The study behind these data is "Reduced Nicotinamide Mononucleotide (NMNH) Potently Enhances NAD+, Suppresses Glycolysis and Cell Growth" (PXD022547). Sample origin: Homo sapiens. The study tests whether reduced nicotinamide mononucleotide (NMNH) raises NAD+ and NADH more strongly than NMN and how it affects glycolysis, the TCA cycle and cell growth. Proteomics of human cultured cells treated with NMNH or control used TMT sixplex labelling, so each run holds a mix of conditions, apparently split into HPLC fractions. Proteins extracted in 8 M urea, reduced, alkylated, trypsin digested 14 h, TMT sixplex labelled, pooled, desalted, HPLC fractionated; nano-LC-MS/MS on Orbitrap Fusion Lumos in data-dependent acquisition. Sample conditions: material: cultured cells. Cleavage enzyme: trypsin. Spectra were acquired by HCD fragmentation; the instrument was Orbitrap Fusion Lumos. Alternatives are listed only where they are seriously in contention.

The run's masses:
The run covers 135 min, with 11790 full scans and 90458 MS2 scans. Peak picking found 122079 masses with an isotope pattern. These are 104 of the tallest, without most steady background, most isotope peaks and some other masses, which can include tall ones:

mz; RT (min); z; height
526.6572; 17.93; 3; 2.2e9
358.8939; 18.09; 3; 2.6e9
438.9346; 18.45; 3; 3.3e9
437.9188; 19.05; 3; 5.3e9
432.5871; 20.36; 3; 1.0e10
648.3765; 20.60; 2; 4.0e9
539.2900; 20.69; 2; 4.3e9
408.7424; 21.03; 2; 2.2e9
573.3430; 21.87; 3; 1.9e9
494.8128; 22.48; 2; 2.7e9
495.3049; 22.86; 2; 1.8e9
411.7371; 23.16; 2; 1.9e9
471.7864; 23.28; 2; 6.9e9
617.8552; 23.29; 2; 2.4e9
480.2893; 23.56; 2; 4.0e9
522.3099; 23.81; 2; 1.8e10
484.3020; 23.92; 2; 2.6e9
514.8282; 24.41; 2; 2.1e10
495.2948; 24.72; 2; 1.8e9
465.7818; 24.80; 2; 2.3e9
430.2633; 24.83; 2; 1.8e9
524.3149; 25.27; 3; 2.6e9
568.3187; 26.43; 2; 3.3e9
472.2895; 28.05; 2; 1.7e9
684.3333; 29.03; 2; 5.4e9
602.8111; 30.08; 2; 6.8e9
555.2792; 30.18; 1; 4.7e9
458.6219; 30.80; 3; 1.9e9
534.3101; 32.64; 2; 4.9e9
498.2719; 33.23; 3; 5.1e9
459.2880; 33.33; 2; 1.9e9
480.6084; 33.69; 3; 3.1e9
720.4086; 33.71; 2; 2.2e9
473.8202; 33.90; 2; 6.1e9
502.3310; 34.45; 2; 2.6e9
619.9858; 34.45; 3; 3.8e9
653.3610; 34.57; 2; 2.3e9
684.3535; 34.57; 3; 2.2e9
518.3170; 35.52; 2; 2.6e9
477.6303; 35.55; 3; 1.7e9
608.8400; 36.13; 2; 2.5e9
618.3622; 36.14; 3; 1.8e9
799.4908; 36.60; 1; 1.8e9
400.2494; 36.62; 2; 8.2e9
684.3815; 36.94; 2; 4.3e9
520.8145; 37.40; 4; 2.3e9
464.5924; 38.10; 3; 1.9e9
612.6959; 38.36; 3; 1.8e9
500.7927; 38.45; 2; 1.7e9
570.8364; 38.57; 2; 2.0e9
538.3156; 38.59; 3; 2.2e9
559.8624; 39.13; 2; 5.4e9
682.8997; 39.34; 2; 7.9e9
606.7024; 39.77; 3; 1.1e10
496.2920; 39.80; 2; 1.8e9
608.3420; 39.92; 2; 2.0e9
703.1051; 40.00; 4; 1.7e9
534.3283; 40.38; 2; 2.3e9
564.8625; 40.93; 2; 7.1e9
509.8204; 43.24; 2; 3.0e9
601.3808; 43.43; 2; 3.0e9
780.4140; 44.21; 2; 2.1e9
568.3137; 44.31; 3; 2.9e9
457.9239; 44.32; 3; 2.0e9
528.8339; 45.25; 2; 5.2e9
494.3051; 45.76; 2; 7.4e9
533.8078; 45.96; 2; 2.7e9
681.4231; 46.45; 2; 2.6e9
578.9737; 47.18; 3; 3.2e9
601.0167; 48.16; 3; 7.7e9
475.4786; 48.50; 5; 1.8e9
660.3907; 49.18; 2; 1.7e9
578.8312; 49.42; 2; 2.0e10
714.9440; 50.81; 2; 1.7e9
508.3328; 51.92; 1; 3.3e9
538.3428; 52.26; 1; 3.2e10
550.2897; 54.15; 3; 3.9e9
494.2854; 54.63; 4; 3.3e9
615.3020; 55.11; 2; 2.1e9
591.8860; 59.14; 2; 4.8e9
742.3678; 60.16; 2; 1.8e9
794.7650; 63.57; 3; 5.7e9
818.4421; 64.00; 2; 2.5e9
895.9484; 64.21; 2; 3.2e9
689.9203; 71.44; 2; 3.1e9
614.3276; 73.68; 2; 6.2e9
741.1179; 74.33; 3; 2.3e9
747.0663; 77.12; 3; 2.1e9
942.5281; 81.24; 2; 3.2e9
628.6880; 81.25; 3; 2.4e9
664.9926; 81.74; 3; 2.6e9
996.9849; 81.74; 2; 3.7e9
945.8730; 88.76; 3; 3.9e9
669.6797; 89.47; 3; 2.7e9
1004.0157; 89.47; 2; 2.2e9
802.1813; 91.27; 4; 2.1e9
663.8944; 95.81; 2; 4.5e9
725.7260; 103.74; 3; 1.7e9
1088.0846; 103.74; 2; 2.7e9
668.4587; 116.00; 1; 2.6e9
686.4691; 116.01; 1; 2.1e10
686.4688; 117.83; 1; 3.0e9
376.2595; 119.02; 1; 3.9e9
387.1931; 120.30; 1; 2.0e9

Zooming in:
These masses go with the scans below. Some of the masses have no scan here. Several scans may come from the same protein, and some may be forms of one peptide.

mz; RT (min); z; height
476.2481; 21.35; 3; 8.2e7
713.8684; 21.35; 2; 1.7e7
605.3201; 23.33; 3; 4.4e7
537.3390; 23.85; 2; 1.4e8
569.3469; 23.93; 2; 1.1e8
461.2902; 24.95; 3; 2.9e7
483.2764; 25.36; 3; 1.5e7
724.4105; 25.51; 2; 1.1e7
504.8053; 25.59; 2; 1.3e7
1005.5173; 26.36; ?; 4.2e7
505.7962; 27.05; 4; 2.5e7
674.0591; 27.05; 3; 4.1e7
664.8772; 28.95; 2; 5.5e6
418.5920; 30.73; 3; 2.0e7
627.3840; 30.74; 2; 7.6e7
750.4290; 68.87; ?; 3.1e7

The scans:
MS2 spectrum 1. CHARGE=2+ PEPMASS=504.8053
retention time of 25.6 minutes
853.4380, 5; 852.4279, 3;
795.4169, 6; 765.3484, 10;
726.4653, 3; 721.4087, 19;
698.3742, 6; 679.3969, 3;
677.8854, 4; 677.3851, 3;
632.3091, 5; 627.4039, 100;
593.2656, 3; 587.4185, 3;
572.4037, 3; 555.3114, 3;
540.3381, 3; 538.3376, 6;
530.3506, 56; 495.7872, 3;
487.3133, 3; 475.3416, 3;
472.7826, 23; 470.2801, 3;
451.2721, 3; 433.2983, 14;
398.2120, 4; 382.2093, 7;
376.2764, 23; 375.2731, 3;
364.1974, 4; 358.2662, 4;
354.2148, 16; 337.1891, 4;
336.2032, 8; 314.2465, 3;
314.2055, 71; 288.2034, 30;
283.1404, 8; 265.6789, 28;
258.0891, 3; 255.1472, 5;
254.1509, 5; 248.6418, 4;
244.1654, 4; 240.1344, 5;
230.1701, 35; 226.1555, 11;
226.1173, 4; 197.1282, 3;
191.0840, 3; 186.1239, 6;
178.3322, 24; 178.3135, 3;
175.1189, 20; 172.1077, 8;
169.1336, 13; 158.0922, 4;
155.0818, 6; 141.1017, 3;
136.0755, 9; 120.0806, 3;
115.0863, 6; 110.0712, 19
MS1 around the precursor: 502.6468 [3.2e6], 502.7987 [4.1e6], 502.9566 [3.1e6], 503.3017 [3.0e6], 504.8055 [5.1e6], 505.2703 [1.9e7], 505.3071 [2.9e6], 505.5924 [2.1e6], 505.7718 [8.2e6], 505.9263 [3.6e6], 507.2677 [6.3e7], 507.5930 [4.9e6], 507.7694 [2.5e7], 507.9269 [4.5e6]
Proposed peptide: GAGPVPPGK[TMT6plex] - 0.99
Source protein: Treacle protein (TCOF1, Q13428)
Annotated peaks: 155.0818 internal GP; 158.0922 a3; 169.1336 internal PV-CO; 197.1282 internal PV; 226.1173 internal AGP; 230.1701 intact tag; 254.1509 internal GPV; 255.1472 a4; 283.1404 b4; 314.2055 y4++; 354.2148 a5; 358.2662 y1-H2O; 364.1974 b5-H2O; 376.2764 y1; 382.2093 b5; 433.2983 y2; 530.3506 y3; 627.4039 y4; 726.4653 y5

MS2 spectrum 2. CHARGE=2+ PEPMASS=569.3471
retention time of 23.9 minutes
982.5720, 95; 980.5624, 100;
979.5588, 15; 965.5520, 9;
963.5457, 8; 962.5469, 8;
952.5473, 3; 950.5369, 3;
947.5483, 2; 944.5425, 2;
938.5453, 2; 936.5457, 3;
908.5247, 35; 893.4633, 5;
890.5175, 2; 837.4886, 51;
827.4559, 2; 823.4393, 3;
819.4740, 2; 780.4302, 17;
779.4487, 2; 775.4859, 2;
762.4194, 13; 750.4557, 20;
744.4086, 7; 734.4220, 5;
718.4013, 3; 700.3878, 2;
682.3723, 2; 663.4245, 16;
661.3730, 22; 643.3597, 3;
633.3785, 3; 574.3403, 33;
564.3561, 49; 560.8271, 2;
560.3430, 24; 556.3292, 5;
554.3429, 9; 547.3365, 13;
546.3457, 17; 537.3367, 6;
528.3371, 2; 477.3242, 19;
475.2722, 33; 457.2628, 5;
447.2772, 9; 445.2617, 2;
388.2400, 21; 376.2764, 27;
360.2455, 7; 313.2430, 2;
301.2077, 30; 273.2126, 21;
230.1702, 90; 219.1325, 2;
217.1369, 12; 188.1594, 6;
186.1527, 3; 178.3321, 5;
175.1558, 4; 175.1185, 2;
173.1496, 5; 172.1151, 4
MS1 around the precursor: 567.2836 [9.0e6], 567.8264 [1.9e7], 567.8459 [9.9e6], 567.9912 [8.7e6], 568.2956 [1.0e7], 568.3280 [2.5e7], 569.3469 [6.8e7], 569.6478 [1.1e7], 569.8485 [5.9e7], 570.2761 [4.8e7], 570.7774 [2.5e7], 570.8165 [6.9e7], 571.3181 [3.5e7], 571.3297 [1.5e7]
Proposed peptide: [TMT6plex]-ASSVSTK[TMT6plex] - 0.99
Source protein: Treacle protein (TCOF1, Q13428) (or a close relative)
Annotated peaks: 230.1702 intact tag; 273.2126 a1; 301.2077 b1; 360.2455 a2; 376.2764 y1; 388.2400 b2; 447.2772 a3; 457.2628 b3-H2O; 475.2722 b3; 477.3242 y2; 546.3457 y3-H2O; 556.3292 b4-H2O; 560.3430 precursor-H2O++; 564.3561 y3; 574.3403 b4; 633.3785 a5; 643.3597 b5-H2O; 661.3730 b5; 663.4245 y4; 734.4220 a6; 744.4086 b6-H2O; 750.4557 y5; 762.4194 b6; 819.4740 y6-H2O; 837.4886 y6

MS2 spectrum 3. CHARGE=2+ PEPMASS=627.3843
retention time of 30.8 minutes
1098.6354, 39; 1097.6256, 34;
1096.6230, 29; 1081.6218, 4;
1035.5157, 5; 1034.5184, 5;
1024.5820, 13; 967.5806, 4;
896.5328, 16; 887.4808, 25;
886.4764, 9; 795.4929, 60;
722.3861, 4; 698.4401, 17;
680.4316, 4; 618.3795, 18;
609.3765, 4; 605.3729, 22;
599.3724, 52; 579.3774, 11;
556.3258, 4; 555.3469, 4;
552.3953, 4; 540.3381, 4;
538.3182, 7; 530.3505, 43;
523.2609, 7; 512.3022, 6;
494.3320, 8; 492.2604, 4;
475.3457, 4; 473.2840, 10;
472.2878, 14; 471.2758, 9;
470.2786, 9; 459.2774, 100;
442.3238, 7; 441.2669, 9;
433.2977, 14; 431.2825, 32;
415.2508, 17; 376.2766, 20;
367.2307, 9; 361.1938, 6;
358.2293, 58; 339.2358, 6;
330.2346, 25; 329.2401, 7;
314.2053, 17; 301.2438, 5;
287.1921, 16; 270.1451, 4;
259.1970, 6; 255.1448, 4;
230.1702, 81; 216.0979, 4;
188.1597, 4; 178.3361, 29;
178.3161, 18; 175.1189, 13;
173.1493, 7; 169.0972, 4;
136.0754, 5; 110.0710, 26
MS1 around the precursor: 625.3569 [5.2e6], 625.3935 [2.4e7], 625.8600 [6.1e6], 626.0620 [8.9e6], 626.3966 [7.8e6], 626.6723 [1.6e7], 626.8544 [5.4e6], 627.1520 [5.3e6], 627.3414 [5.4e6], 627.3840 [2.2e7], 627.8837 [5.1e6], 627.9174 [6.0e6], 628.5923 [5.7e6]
Proposed peptide: [TMT6plex]-GATPAPPGK[TMT6plex] - 0.99
Source protein: Treacle protein (TCOF1, Q13428)
Annotated peaks: 169.0972 internal PA; 230.1702 intact tag; 259.1970 a1; 270.1451 internal ATP; 287.1921 b1; 314.2053 y4++; 330.2346 a2; 358.2293 b2; 376.2766 y1; 431.2825 a3; 433.2977 y2; 441.2669 b3-H2O; 459.2774 b3; 530.3505 y3; 538.3182 b4-H2O; 556.3258 b4; 618.3795 precursor-H2O++; 698.4401 y5; 795.4929 y6; 896.5328 y7; 967.5806 y8

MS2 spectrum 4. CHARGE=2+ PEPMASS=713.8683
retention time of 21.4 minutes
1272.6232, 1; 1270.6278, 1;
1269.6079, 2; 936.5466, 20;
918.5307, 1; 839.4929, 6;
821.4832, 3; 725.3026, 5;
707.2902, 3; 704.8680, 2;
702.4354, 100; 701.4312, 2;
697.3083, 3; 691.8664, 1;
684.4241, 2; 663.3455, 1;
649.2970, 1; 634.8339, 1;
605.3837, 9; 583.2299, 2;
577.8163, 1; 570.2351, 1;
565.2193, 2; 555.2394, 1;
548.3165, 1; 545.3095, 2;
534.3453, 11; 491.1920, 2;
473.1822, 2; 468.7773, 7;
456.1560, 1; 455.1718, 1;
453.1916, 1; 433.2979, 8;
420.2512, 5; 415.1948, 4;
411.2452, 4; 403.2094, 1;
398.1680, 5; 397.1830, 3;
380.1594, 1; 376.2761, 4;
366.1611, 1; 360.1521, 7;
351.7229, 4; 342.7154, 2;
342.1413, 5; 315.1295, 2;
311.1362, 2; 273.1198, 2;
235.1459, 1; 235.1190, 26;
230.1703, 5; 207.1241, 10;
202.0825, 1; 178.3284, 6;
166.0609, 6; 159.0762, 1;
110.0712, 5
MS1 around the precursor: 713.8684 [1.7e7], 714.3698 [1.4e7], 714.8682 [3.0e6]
Proposed peptide: TGNSMPHPATGK[TMT6plex] - 0.99
Source protein: Treacle protein (TCOF1, Q13428)
Annotated peaks: 110.0712 Imm-H; 159.0762 b2; 202.0825 internal NS; 207.1241 internal PH-CO; 230.1703 intact tag; 235.1190 internal PH; 273.1198 b3; 342.1413 b4-H2O; 360.1521 b4; 366.1611 internal MPH; 376.2761 y1; 403.2094 internal PHPA; 411.2452 y6-H2O++; 420.2512 y6++; 433.2979 y2; 453.1916 internal SMPH; 468.7773 y7++; 473.1822 b5-H2O; 491.1920 b5; 534.3453 y3; 570.2351 b6-H2O; 577.8163 y9++; 605.3837 y4; 634.8339 y10++; 663.3455 y11++; 684.4241 y5-H2O; 697.3083 a7; 702.4354 y5; 704.8680 precursor-H2O++; 707.2902 b7-H2O; 725.3026 b7; 821.4832 y6-H2O; 839.4929 y6; 918.5307 y7-H2O; 936.5466 y7

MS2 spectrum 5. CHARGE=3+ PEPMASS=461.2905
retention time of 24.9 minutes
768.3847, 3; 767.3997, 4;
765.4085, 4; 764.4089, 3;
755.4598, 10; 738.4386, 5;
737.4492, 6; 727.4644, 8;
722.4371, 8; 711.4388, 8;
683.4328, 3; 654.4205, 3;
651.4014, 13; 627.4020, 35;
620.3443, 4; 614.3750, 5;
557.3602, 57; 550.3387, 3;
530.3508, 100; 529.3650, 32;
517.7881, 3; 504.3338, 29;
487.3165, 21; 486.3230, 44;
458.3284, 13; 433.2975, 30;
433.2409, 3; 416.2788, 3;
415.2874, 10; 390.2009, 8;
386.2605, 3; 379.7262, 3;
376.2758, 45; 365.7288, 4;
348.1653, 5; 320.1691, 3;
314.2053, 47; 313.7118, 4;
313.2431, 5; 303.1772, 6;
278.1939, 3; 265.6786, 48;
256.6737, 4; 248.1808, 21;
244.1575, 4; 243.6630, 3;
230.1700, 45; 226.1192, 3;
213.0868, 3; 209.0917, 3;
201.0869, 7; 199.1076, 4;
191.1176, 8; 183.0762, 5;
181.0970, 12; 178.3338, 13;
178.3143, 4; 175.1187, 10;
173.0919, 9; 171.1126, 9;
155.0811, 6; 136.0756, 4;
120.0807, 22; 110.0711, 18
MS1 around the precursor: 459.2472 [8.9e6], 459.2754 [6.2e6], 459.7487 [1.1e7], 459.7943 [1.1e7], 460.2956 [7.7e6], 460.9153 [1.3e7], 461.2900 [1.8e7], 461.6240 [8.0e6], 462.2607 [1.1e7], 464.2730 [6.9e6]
Proposed peptide: K[TMT6plex]GAAPTPPGK[TMT6plex] - 0.85; or [TMT6plex]-KGAAPTPPGK[TMT6plex] - 0.10
Positional isomers that this scan does not fully resolve.
Source protein: Treacle protein (TCOF1, Q13428)
Annotated peaks, assuming the first: 155.0811 internal PG; 171.1126 internal PT-CO; 181.0970 internal PT-H2O; 199.1076 internal PT; 230.1700 intact tag; 243.6630 b3++; 265.6786 y3++; 314.2053 y4++; 376.2758 y1; 415.2874 b2; 433.2975 y2; 458.3284 a3; 486.3230 b3; 529.3650 a4; 530.3508 y3; 557.3602 b4; 627.4020 y4; 654.4205 b5; 727.4644 a6; 737.4492 b6-H2O; 738.4386 b6-NH3; 755.4598 b6

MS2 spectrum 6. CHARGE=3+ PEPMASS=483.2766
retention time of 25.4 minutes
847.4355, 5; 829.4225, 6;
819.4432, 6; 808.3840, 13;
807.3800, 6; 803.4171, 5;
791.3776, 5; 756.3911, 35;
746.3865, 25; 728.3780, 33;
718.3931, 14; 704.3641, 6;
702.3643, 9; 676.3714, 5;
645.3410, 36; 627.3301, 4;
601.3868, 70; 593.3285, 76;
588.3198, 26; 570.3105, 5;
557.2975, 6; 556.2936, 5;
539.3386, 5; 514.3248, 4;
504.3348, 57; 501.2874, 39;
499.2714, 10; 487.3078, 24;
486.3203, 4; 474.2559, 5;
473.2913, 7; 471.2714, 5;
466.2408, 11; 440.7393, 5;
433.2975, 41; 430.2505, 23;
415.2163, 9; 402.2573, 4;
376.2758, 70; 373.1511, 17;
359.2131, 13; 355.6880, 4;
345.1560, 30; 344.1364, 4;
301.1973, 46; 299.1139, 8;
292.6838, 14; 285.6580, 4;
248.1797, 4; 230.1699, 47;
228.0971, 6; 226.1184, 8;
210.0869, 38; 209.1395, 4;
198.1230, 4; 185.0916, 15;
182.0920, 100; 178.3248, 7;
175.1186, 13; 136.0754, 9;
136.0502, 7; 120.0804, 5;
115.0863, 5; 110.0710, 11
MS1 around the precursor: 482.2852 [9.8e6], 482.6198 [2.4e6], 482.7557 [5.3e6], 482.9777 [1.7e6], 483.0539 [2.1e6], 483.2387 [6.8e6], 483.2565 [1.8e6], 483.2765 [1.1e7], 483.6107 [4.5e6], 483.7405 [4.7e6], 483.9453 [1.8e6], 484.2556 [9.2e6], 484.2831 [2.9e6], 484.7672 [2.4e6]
Proposed peptide: [TMT6plex]-EAASGTTPQK[TMT6plex] - 0.99
Source protein: Treacle protein (TCOF1, Q13428)
Annotated peaks: 198.1230 internal PQ-CO; 226.1184 internal PQ; 230.1699 intact tag; 292.6838 y3-NH3++; 301.1973 y3++; 359.2131 b1; 376.2758 y1; 402.2573 a2; 430.2505 b2; 473.2913 a3; 486.3203 y2-H2O; 487.3078 y2-NH3; 501.2874 b3; 504.3348 y2; 570.3105 b4-H2O; 588.3198 b4; 601.3868 y3; 627.3301 b5-H2O; 645.3410 b5; 718.3931 a6; 728.3780 b6-H2O; 746.3865 b6; 819.4432 a7; 829.4225 b7-H2O; 847.4355 b7

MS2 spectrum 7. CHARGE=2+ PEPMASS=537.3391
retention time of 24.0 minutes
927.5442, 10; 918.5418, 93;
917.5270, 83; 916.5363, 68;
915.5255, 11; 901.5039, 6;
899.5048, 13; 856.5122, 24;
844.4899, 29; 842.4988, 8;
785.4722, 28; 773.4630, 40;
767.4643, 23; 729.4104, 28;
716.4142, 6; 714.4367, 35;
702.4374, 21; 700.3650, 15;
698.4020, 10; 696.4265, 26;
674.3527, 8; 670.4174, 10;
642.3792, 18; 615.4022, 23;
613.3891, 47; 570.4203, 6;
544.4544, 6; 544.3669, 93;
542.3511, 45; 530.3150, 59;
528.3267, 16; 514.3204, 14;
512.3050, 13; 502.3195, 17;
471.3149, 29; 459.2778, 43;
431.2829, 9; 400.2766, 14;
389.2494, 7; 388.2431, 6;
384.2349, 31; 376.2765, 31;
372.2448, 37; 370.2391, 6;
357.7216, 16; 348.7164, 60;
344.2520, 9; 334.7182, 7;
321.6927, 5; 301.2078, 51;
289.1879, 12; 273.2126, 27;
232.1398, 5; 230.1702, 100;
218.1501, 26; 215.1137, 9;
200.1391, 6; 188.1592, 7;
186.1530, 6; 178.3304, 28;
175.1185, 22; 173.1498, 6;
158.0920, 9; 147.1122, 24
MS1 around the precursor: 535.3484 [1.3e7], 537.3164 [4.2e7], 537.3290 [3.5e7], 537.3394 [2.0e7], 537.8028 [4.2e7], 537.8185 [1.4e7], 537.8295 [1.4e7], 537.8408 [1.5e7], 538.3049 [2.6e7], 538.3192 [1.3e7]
Proposed peptide: [TMT6plex]-AASAPAK[TMT6plex] - 0.99
Source protein: Treacle protein (TCOF1, Q13428)
Annotated peaks: 230.1702 intact tag; 273.2126 a1; 301.2078 b1; 344.2520 a2; 372.2448 b2; 376.2765 y1; 431.2829 a3; 459.2778 b3; 502.3195 a4; 512.3050 b4-H2O; 530.3150 b4; 544.3669 y3; 615.4022 y4; 698.4020 b6; 702.4374 y5
Probably co-isolated: [TMT6plex]-AVNQSIGR, 2+, precursor 537.32. Ions: 175.1185 y1; 232.1398 y2; 400.2766 b2; 514.3204 b3; 642.3792 b4; 729.4104 b5; 842.4988 b6

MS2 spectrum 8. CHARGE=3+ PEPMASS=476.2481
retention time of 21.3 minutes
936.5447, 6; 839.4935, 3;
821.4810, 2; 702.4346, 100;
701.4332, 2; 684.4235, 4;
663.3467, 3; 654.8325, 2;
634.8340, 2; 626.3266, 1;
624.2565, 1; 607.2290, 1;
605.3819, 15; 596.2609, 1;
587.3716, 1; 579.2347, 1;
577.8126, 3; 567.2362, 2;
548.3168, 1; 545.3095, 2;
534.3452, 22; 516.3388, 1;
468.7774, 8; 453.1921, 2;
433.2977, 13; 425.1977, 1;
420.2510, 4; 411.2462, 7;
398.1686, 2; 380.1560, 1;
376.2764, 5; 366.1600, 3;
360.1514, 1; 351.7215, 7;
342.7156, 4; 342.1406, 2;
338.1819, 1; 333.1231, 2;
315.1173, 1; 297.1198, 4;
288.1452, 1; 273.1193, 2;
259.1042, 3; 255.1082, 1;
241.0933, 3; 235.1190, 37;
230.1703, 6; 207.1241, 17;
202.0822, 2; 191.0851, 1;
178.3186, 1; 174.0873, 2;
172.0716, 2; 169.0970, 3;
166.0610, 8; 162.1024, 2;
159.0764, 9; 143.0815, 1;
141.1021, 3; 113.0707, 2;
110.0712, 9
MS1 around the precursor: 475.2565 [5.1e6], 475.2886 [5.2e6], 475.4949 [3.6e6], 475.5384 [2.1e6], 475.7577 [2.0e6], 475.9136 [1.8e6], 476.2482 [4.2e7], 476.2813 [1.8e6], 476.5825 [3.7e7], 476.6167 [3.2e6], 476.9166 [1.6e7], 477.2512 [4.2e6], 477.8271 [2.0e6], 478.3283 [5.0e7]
The same neutral mass as scan 4, at another charge and at about the same time. Shared peaks include that scan's y5, y6, y6++, y7, y7++, y9++, y10++ and y11++.
Proposed peptide: TGNSMPHPATGK[TMT6plex] - 0.99
Source protein: Treacle protein (TCOF1, Q13428)
Annotated peaks: 110.0712 Imm-H; 141.1021 internal PA-CO; 159.0764 b2; 169.0970 internal PA; 172.0716 internal GN; 174.0873 internal NS-CO; 202.0822 internal NS; 207.1241 internal PH-CO; 230.1703 intact tag; 235.1190 internal PH; 241.0933 internal GNS-H2O; 255.1082 b3-H2O; 259.1042 internal GNS; 273.1193 b3; 333.1231 internal NSM; 342.1406 b4-H2O; 342.7156 y5-H2O++; 351.7215 y5++; 360.1514 b4; 366.1600 internal MPH; 376.2764 y1; 411.2462 y6-H2O++; 420.2510 y6++; 433.2977 y2; 453.1921 internal SMPH; 468.7774 y7++; 516.3388 y3-H2O; 534.3452 y3; 577.8126 y9++; 587.3716 y4-H2O; 605.3819 y4; 626.3266 y10-NH3++; 634.8340 y10++; 654.8325 y11-NH3++; 663.3467 y11++; 684.4235 y5-H2O; 702.4346 y5; 821.4810 y6-H2O; 839.4935 y6; 936.5447 y7

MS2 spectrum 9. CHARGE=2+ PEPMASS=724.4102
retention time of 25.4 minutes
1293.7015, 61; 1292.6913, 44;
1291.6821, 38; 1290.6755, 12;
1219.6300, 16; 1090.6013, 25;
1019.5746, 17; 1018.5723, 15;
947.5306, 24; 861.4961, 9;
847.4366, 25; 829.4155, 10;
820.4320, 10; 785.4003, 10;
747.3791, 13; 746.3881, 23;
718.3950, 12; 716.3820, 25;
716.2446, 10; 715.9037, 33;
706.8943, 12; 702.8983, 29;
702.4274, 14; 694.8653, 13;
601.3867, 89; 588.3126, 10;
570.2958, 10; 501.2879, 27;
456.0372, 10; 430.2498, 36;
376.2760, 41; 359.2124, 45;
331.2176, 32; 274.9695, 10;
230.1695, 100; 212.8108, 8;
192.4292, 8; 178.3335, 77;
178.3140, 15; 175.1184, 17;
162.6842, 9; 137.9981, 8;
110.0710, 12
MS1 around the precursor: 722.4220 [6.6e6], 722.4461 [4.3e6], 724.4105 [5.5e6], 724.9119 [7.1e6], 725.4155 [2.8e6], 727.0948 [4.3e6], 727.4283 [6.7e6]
The same neutral mass as scan 6, in a different charge state and at about the same time. The peaks in common include scan 6's b1, b2, b3, b4, b6, b7, y1 and y3.
Proposed peptide: [TMT6plex]-EAASGTTPQK[TMT6plex] - 0.99
Source protein: Treacle protein (TCOF1, Q13428)
Annotated peaks: 230.1695 intact tag; 331.2176 a1; 359.2124 b1; 376.2760 y1; 430.2498 b2; 501.2879 b3; 588.3126 b4; 601.3867 y3; 702.4274 y4; 715.9037 precursor-NH3++; 718.3950 a6; 746.3881 b6; 847.4366 b7; 947.5306 y7; 1018.5723 y8; 1019.5746 y8 iso1

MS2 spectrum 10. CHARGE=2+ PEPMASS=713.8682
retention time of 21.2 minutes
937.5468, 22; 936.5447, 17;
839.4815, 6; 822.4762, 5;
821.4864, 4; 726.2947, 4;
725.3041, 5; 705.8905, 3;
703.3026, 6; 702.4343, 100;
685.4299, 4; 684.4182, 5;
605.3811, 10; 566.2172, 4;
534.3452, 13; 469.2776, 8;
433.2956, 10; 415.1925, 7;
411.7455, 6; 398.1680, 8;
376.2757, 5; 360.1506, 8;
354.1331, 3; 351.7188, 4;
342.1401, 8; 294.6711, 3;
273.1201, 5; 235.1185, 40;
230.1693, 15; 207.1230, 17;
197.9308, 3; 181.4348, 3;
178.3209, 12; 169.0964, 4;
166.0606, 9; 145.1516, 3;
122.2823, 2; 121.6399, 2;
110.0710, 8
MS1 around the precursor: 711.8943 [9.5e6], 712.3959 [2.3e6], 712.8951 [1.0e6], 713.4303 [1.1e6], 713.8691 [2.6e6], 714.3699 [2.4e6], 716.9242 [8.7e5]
The same precursor as scan 4 and at about the same time. Shared peaks include scan 4's b4, b7, y1, y2, y3, y4, y5 and y7.
Proposed peptide: TGNSMPHPATGK[TMT6plex] - 0.99
Source protein: Treacle protein (TCOF1, Q13428)
Annotated peaks: 110.0710 Imm-H; 169.0964 internal PA; 207.1230 internal PH-CO; 230.1693 intact tag; 235.1185 internal PH; 273.1201 b3; 342.1401 b4-H2O; 360.1506 b4; 376.2757 y1; 433.2956 y2; 534.3452 y3; 605.3811 y4; 684.4182 y5-H2O; 702.4343 y5; 725.3041 b7; 821.4864 y6-H2O; 936.5447 y7

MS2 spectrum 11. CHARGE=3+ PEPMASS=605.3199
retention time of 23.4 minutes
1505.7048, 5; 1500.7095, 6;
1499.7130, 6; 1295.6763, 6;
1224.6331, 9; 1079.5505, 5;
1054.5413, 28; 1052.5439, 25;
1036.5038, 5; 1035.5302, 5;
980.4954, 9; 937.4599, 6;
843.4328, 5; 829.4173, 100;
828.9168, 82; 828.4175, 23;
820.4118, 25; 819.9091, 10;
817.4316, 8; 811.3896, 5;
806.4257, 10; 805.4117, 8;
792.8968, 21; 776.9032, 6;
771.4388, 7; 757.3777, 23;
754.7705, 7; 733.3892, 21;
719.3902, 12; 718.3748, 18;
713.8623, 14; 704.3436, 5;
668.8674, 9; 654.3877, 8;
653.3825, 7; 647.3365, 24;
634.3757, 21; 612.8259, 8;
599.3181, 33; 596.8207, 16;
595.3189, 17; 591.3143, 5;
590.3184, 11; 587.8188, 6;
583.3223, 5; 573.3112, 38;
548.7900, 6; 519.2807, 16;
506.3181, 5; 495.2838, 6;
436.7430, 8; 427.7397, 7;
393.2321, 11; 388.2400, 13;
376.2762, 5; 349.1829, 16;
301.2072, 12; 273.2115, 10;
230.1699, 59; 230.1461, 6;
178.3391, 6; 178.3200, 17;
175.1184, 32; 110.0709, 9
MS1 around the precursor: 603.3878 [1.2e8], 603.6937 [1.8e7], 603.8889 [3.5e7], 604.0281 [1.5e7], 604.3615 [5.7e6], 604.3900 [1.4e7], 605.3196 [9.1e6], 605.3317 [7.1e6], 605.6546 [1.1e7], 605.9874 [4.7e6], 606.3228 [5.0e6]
Proposed peptide: [TMT6plex]-ASMAGASSSK[TMT6plex]ESSR - 0.99
Source protein: Treacle protein (TCOF1, Q13428)
Annotated peaks: 175.1184 y1; 230.1699 intact tag; 273.2115 a1; 301.2072 b1; 349.1829 y3; 388.2400 b2; 519.2807 b3; 548.7900 y8++; 590.3184 b4; 599.3181 precursor-H2O+++; 612.8259 y10++; 647.3365 b5; 668.8674 b10++; 713.8623 y12++; 718.3748 b6; 733.3892 b11++; 757.3777 y13++; 776.9032 b12++; 805.4117 b7; 820.4118 b13++; 1079.5505 y8-NH3; 1224.6331 y10; 1295.6763 y11

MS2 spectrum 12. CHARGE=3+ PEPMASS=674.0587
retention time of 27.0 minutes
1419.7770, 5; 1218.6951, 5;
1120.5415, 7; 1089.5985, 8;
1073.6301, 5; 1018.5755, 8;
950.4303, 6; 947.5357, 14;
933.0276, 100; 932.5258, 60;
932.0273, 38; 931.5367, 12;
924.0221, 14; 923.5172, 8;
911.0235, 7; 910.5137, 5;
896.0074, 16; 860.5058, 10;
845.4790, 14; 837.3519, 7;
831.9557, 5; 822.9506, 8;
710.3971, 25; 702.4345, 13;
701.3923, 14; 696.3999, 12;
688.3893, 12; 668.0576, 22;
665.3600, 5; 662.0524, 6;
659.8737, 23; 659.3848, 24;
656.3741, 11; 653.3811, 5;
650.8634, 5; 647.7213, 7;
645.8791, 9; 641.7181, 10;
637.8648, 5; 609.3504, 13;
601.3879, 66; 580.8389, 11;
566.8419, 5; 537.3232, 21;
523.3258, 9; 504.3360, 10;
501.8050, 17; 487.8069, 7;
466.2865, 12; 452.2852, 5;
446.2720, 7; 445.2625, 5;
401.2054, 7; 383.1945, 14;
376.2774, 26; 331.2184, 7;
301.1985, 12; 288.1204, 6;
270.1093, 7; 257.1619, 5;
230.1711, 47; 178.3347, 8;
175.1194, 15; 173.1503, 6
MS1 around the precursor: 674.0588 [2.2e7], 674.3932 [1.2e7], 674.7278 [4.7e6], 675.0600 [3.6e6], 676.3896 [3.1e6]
Compared with scan 6, the neutral mass is about 572.35 Da heavier. Recurring here: scan 6's y1, y2, y3 and y3++. Moved by the same mass: scan 6's b3 to 1073.6301 (b7 here), b7 to 1419.7770 (b11 here).
Proposed peptide: [TMT6plex]-TGGK[TMT6plex]EAASGTTPQK[TMT6plex] - 0.99
Source protein: Treacle protein (TCOF1, Q13428)
Annotated peaks: 230.1711 intact tag; 301.1985 y3++; 331.2184 b1; 376.2774 y1; 445.2625 b3; 466.2865 b5++; 501.8050 b6++; 504.3360 y2; 537.3232 b7++; 580.8389 b8++; 601.3879 y3; 609.3504 b9++; 650.8634 b10-H2O++; 659.8737 b10++; 668.0576 precursor-H2O+++; 701.3923 b11-H2O++; 702.4345 y4; 710.3971 b11++; 822.9506 b13++; 845.4790 y13++; 860.5058 y6; 947.5357 y7; 1018.5755 y8; 1073.6301 b7; 1419.7770 b11

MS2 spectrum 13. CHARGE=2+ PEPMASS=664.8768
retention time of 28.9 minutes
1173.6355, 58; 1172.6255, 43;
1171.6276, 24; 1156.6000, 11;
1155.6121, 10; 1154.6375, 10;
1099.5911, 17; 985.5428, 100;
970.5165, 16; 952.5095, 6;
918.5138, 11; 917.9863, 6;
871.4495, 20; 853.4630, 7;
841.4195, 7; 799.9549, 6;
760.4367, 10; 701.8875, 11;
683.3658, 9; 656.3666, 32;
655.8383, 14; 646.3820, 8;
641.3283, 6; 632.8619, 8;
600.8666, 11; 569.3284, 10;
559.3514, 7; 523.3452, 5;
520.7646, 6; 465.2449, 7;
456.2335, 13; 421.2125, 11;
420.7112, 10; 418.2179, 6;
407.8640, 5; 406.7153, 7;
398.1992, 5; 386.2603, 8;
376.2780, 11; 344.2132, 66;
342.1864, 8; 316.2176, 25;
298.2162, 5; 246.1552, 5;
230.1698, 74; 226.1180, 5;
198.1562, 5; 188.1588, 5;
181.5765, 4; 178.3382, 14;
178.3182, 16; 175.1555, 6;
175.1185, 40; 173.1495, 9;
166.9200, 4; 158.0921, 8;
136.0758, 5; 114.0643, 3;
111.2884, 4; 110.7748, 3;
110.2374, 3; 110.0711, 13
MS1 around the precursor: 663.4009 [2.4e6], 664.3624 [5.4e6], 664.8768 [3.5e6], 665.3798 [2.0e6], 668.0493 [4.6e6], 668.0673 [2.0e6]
Proposed peptide: [TMT6plex]-NPQNSTVLAR - 0.99
Source protein: Treacle protein (TCOF1, Q13428)
Annotated peaks: 158.0921 y1-NH3; 175.1185 y1; 226.1180 internal PQ; 230.1698 intact tag; 246.1552 y2; 316.2176 a1; 344.2132 b1; 559.3514 y5; 569.3284 b3; 646.3820 y6; 656.3666 precursor-NH3++; 683.3658 b4; 760.4367 y7; 871.4495 b6; 952.5095 b7-H2O; 970.5165 b7; 985.5428 y9; 1154.6375 b9

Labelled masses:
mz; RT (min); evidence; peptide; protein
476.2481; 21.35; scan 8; TGNSMPHPATGK[TMT6plex]; TCOF1
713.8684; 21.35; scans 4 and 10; TGNSMPHPATGK[TMT6plex]; TCOF1
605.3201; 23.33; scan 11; [TMT6plex]-ASMAGASSSK[TMT6plex]ESSR; TCOF1
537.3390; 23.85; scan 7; [TMT6plex]-AASAPAK[TMT6plex]; TCOF1
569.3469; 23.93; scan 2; [TMT6plex]-ASSVSTK[TMT6plex]; TCOF1 (or a close relative)
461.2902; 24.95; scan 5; K[TMT6plex]GAAPTPPGK[TMT6plex] (site uncertain); TCOF1
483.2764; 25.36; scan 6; [TMT6plex]-EAASGTTPQK[TMT6plex]; TCOF1
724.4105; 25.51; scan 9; [TMT6plex]-EAASGTTPQK[TMT6plex]; TCOF1
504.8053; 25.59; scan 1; GAGPVPPGK[TMT6plex]; TCOF1
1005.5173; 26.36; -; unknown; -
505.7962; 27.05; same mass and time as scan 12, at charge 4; [TMT6plex]-TGGK[TMT6plex]EAASGTTPQK[TMT6plex]; TCOF1
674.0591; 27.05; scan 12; [TMT6plex]-TGGK[TMT6plex]EAASGTTPQK[TMT6plex]; TCOF1
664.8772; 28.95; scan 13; [TMT6plex]-NPQNSTVLAR; TCOF1
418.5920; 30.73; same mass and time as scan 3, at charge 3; [TMT6plex]-GATPAPPGK[TMT6plex]; TCOF1
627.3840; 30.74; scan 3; [TMT6plex]-GATPAPPGK[TMT6plex]; TCOF1
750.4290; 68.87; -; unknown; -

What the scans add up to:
- Scans 1, 2, 3, 4, 5, 6, 7, 8, 9, 10, 11, 12 and 13: 10 peptides of Treacle protein (TCOF1, Q13428). These scans cover residues 135-146, 225-231, 302-308, 314-322, 520-528, 833-842, 909-918, 1035-1048 and 1260-1273 of its 1488 residues. 1 of the peptides could also come from a close relative.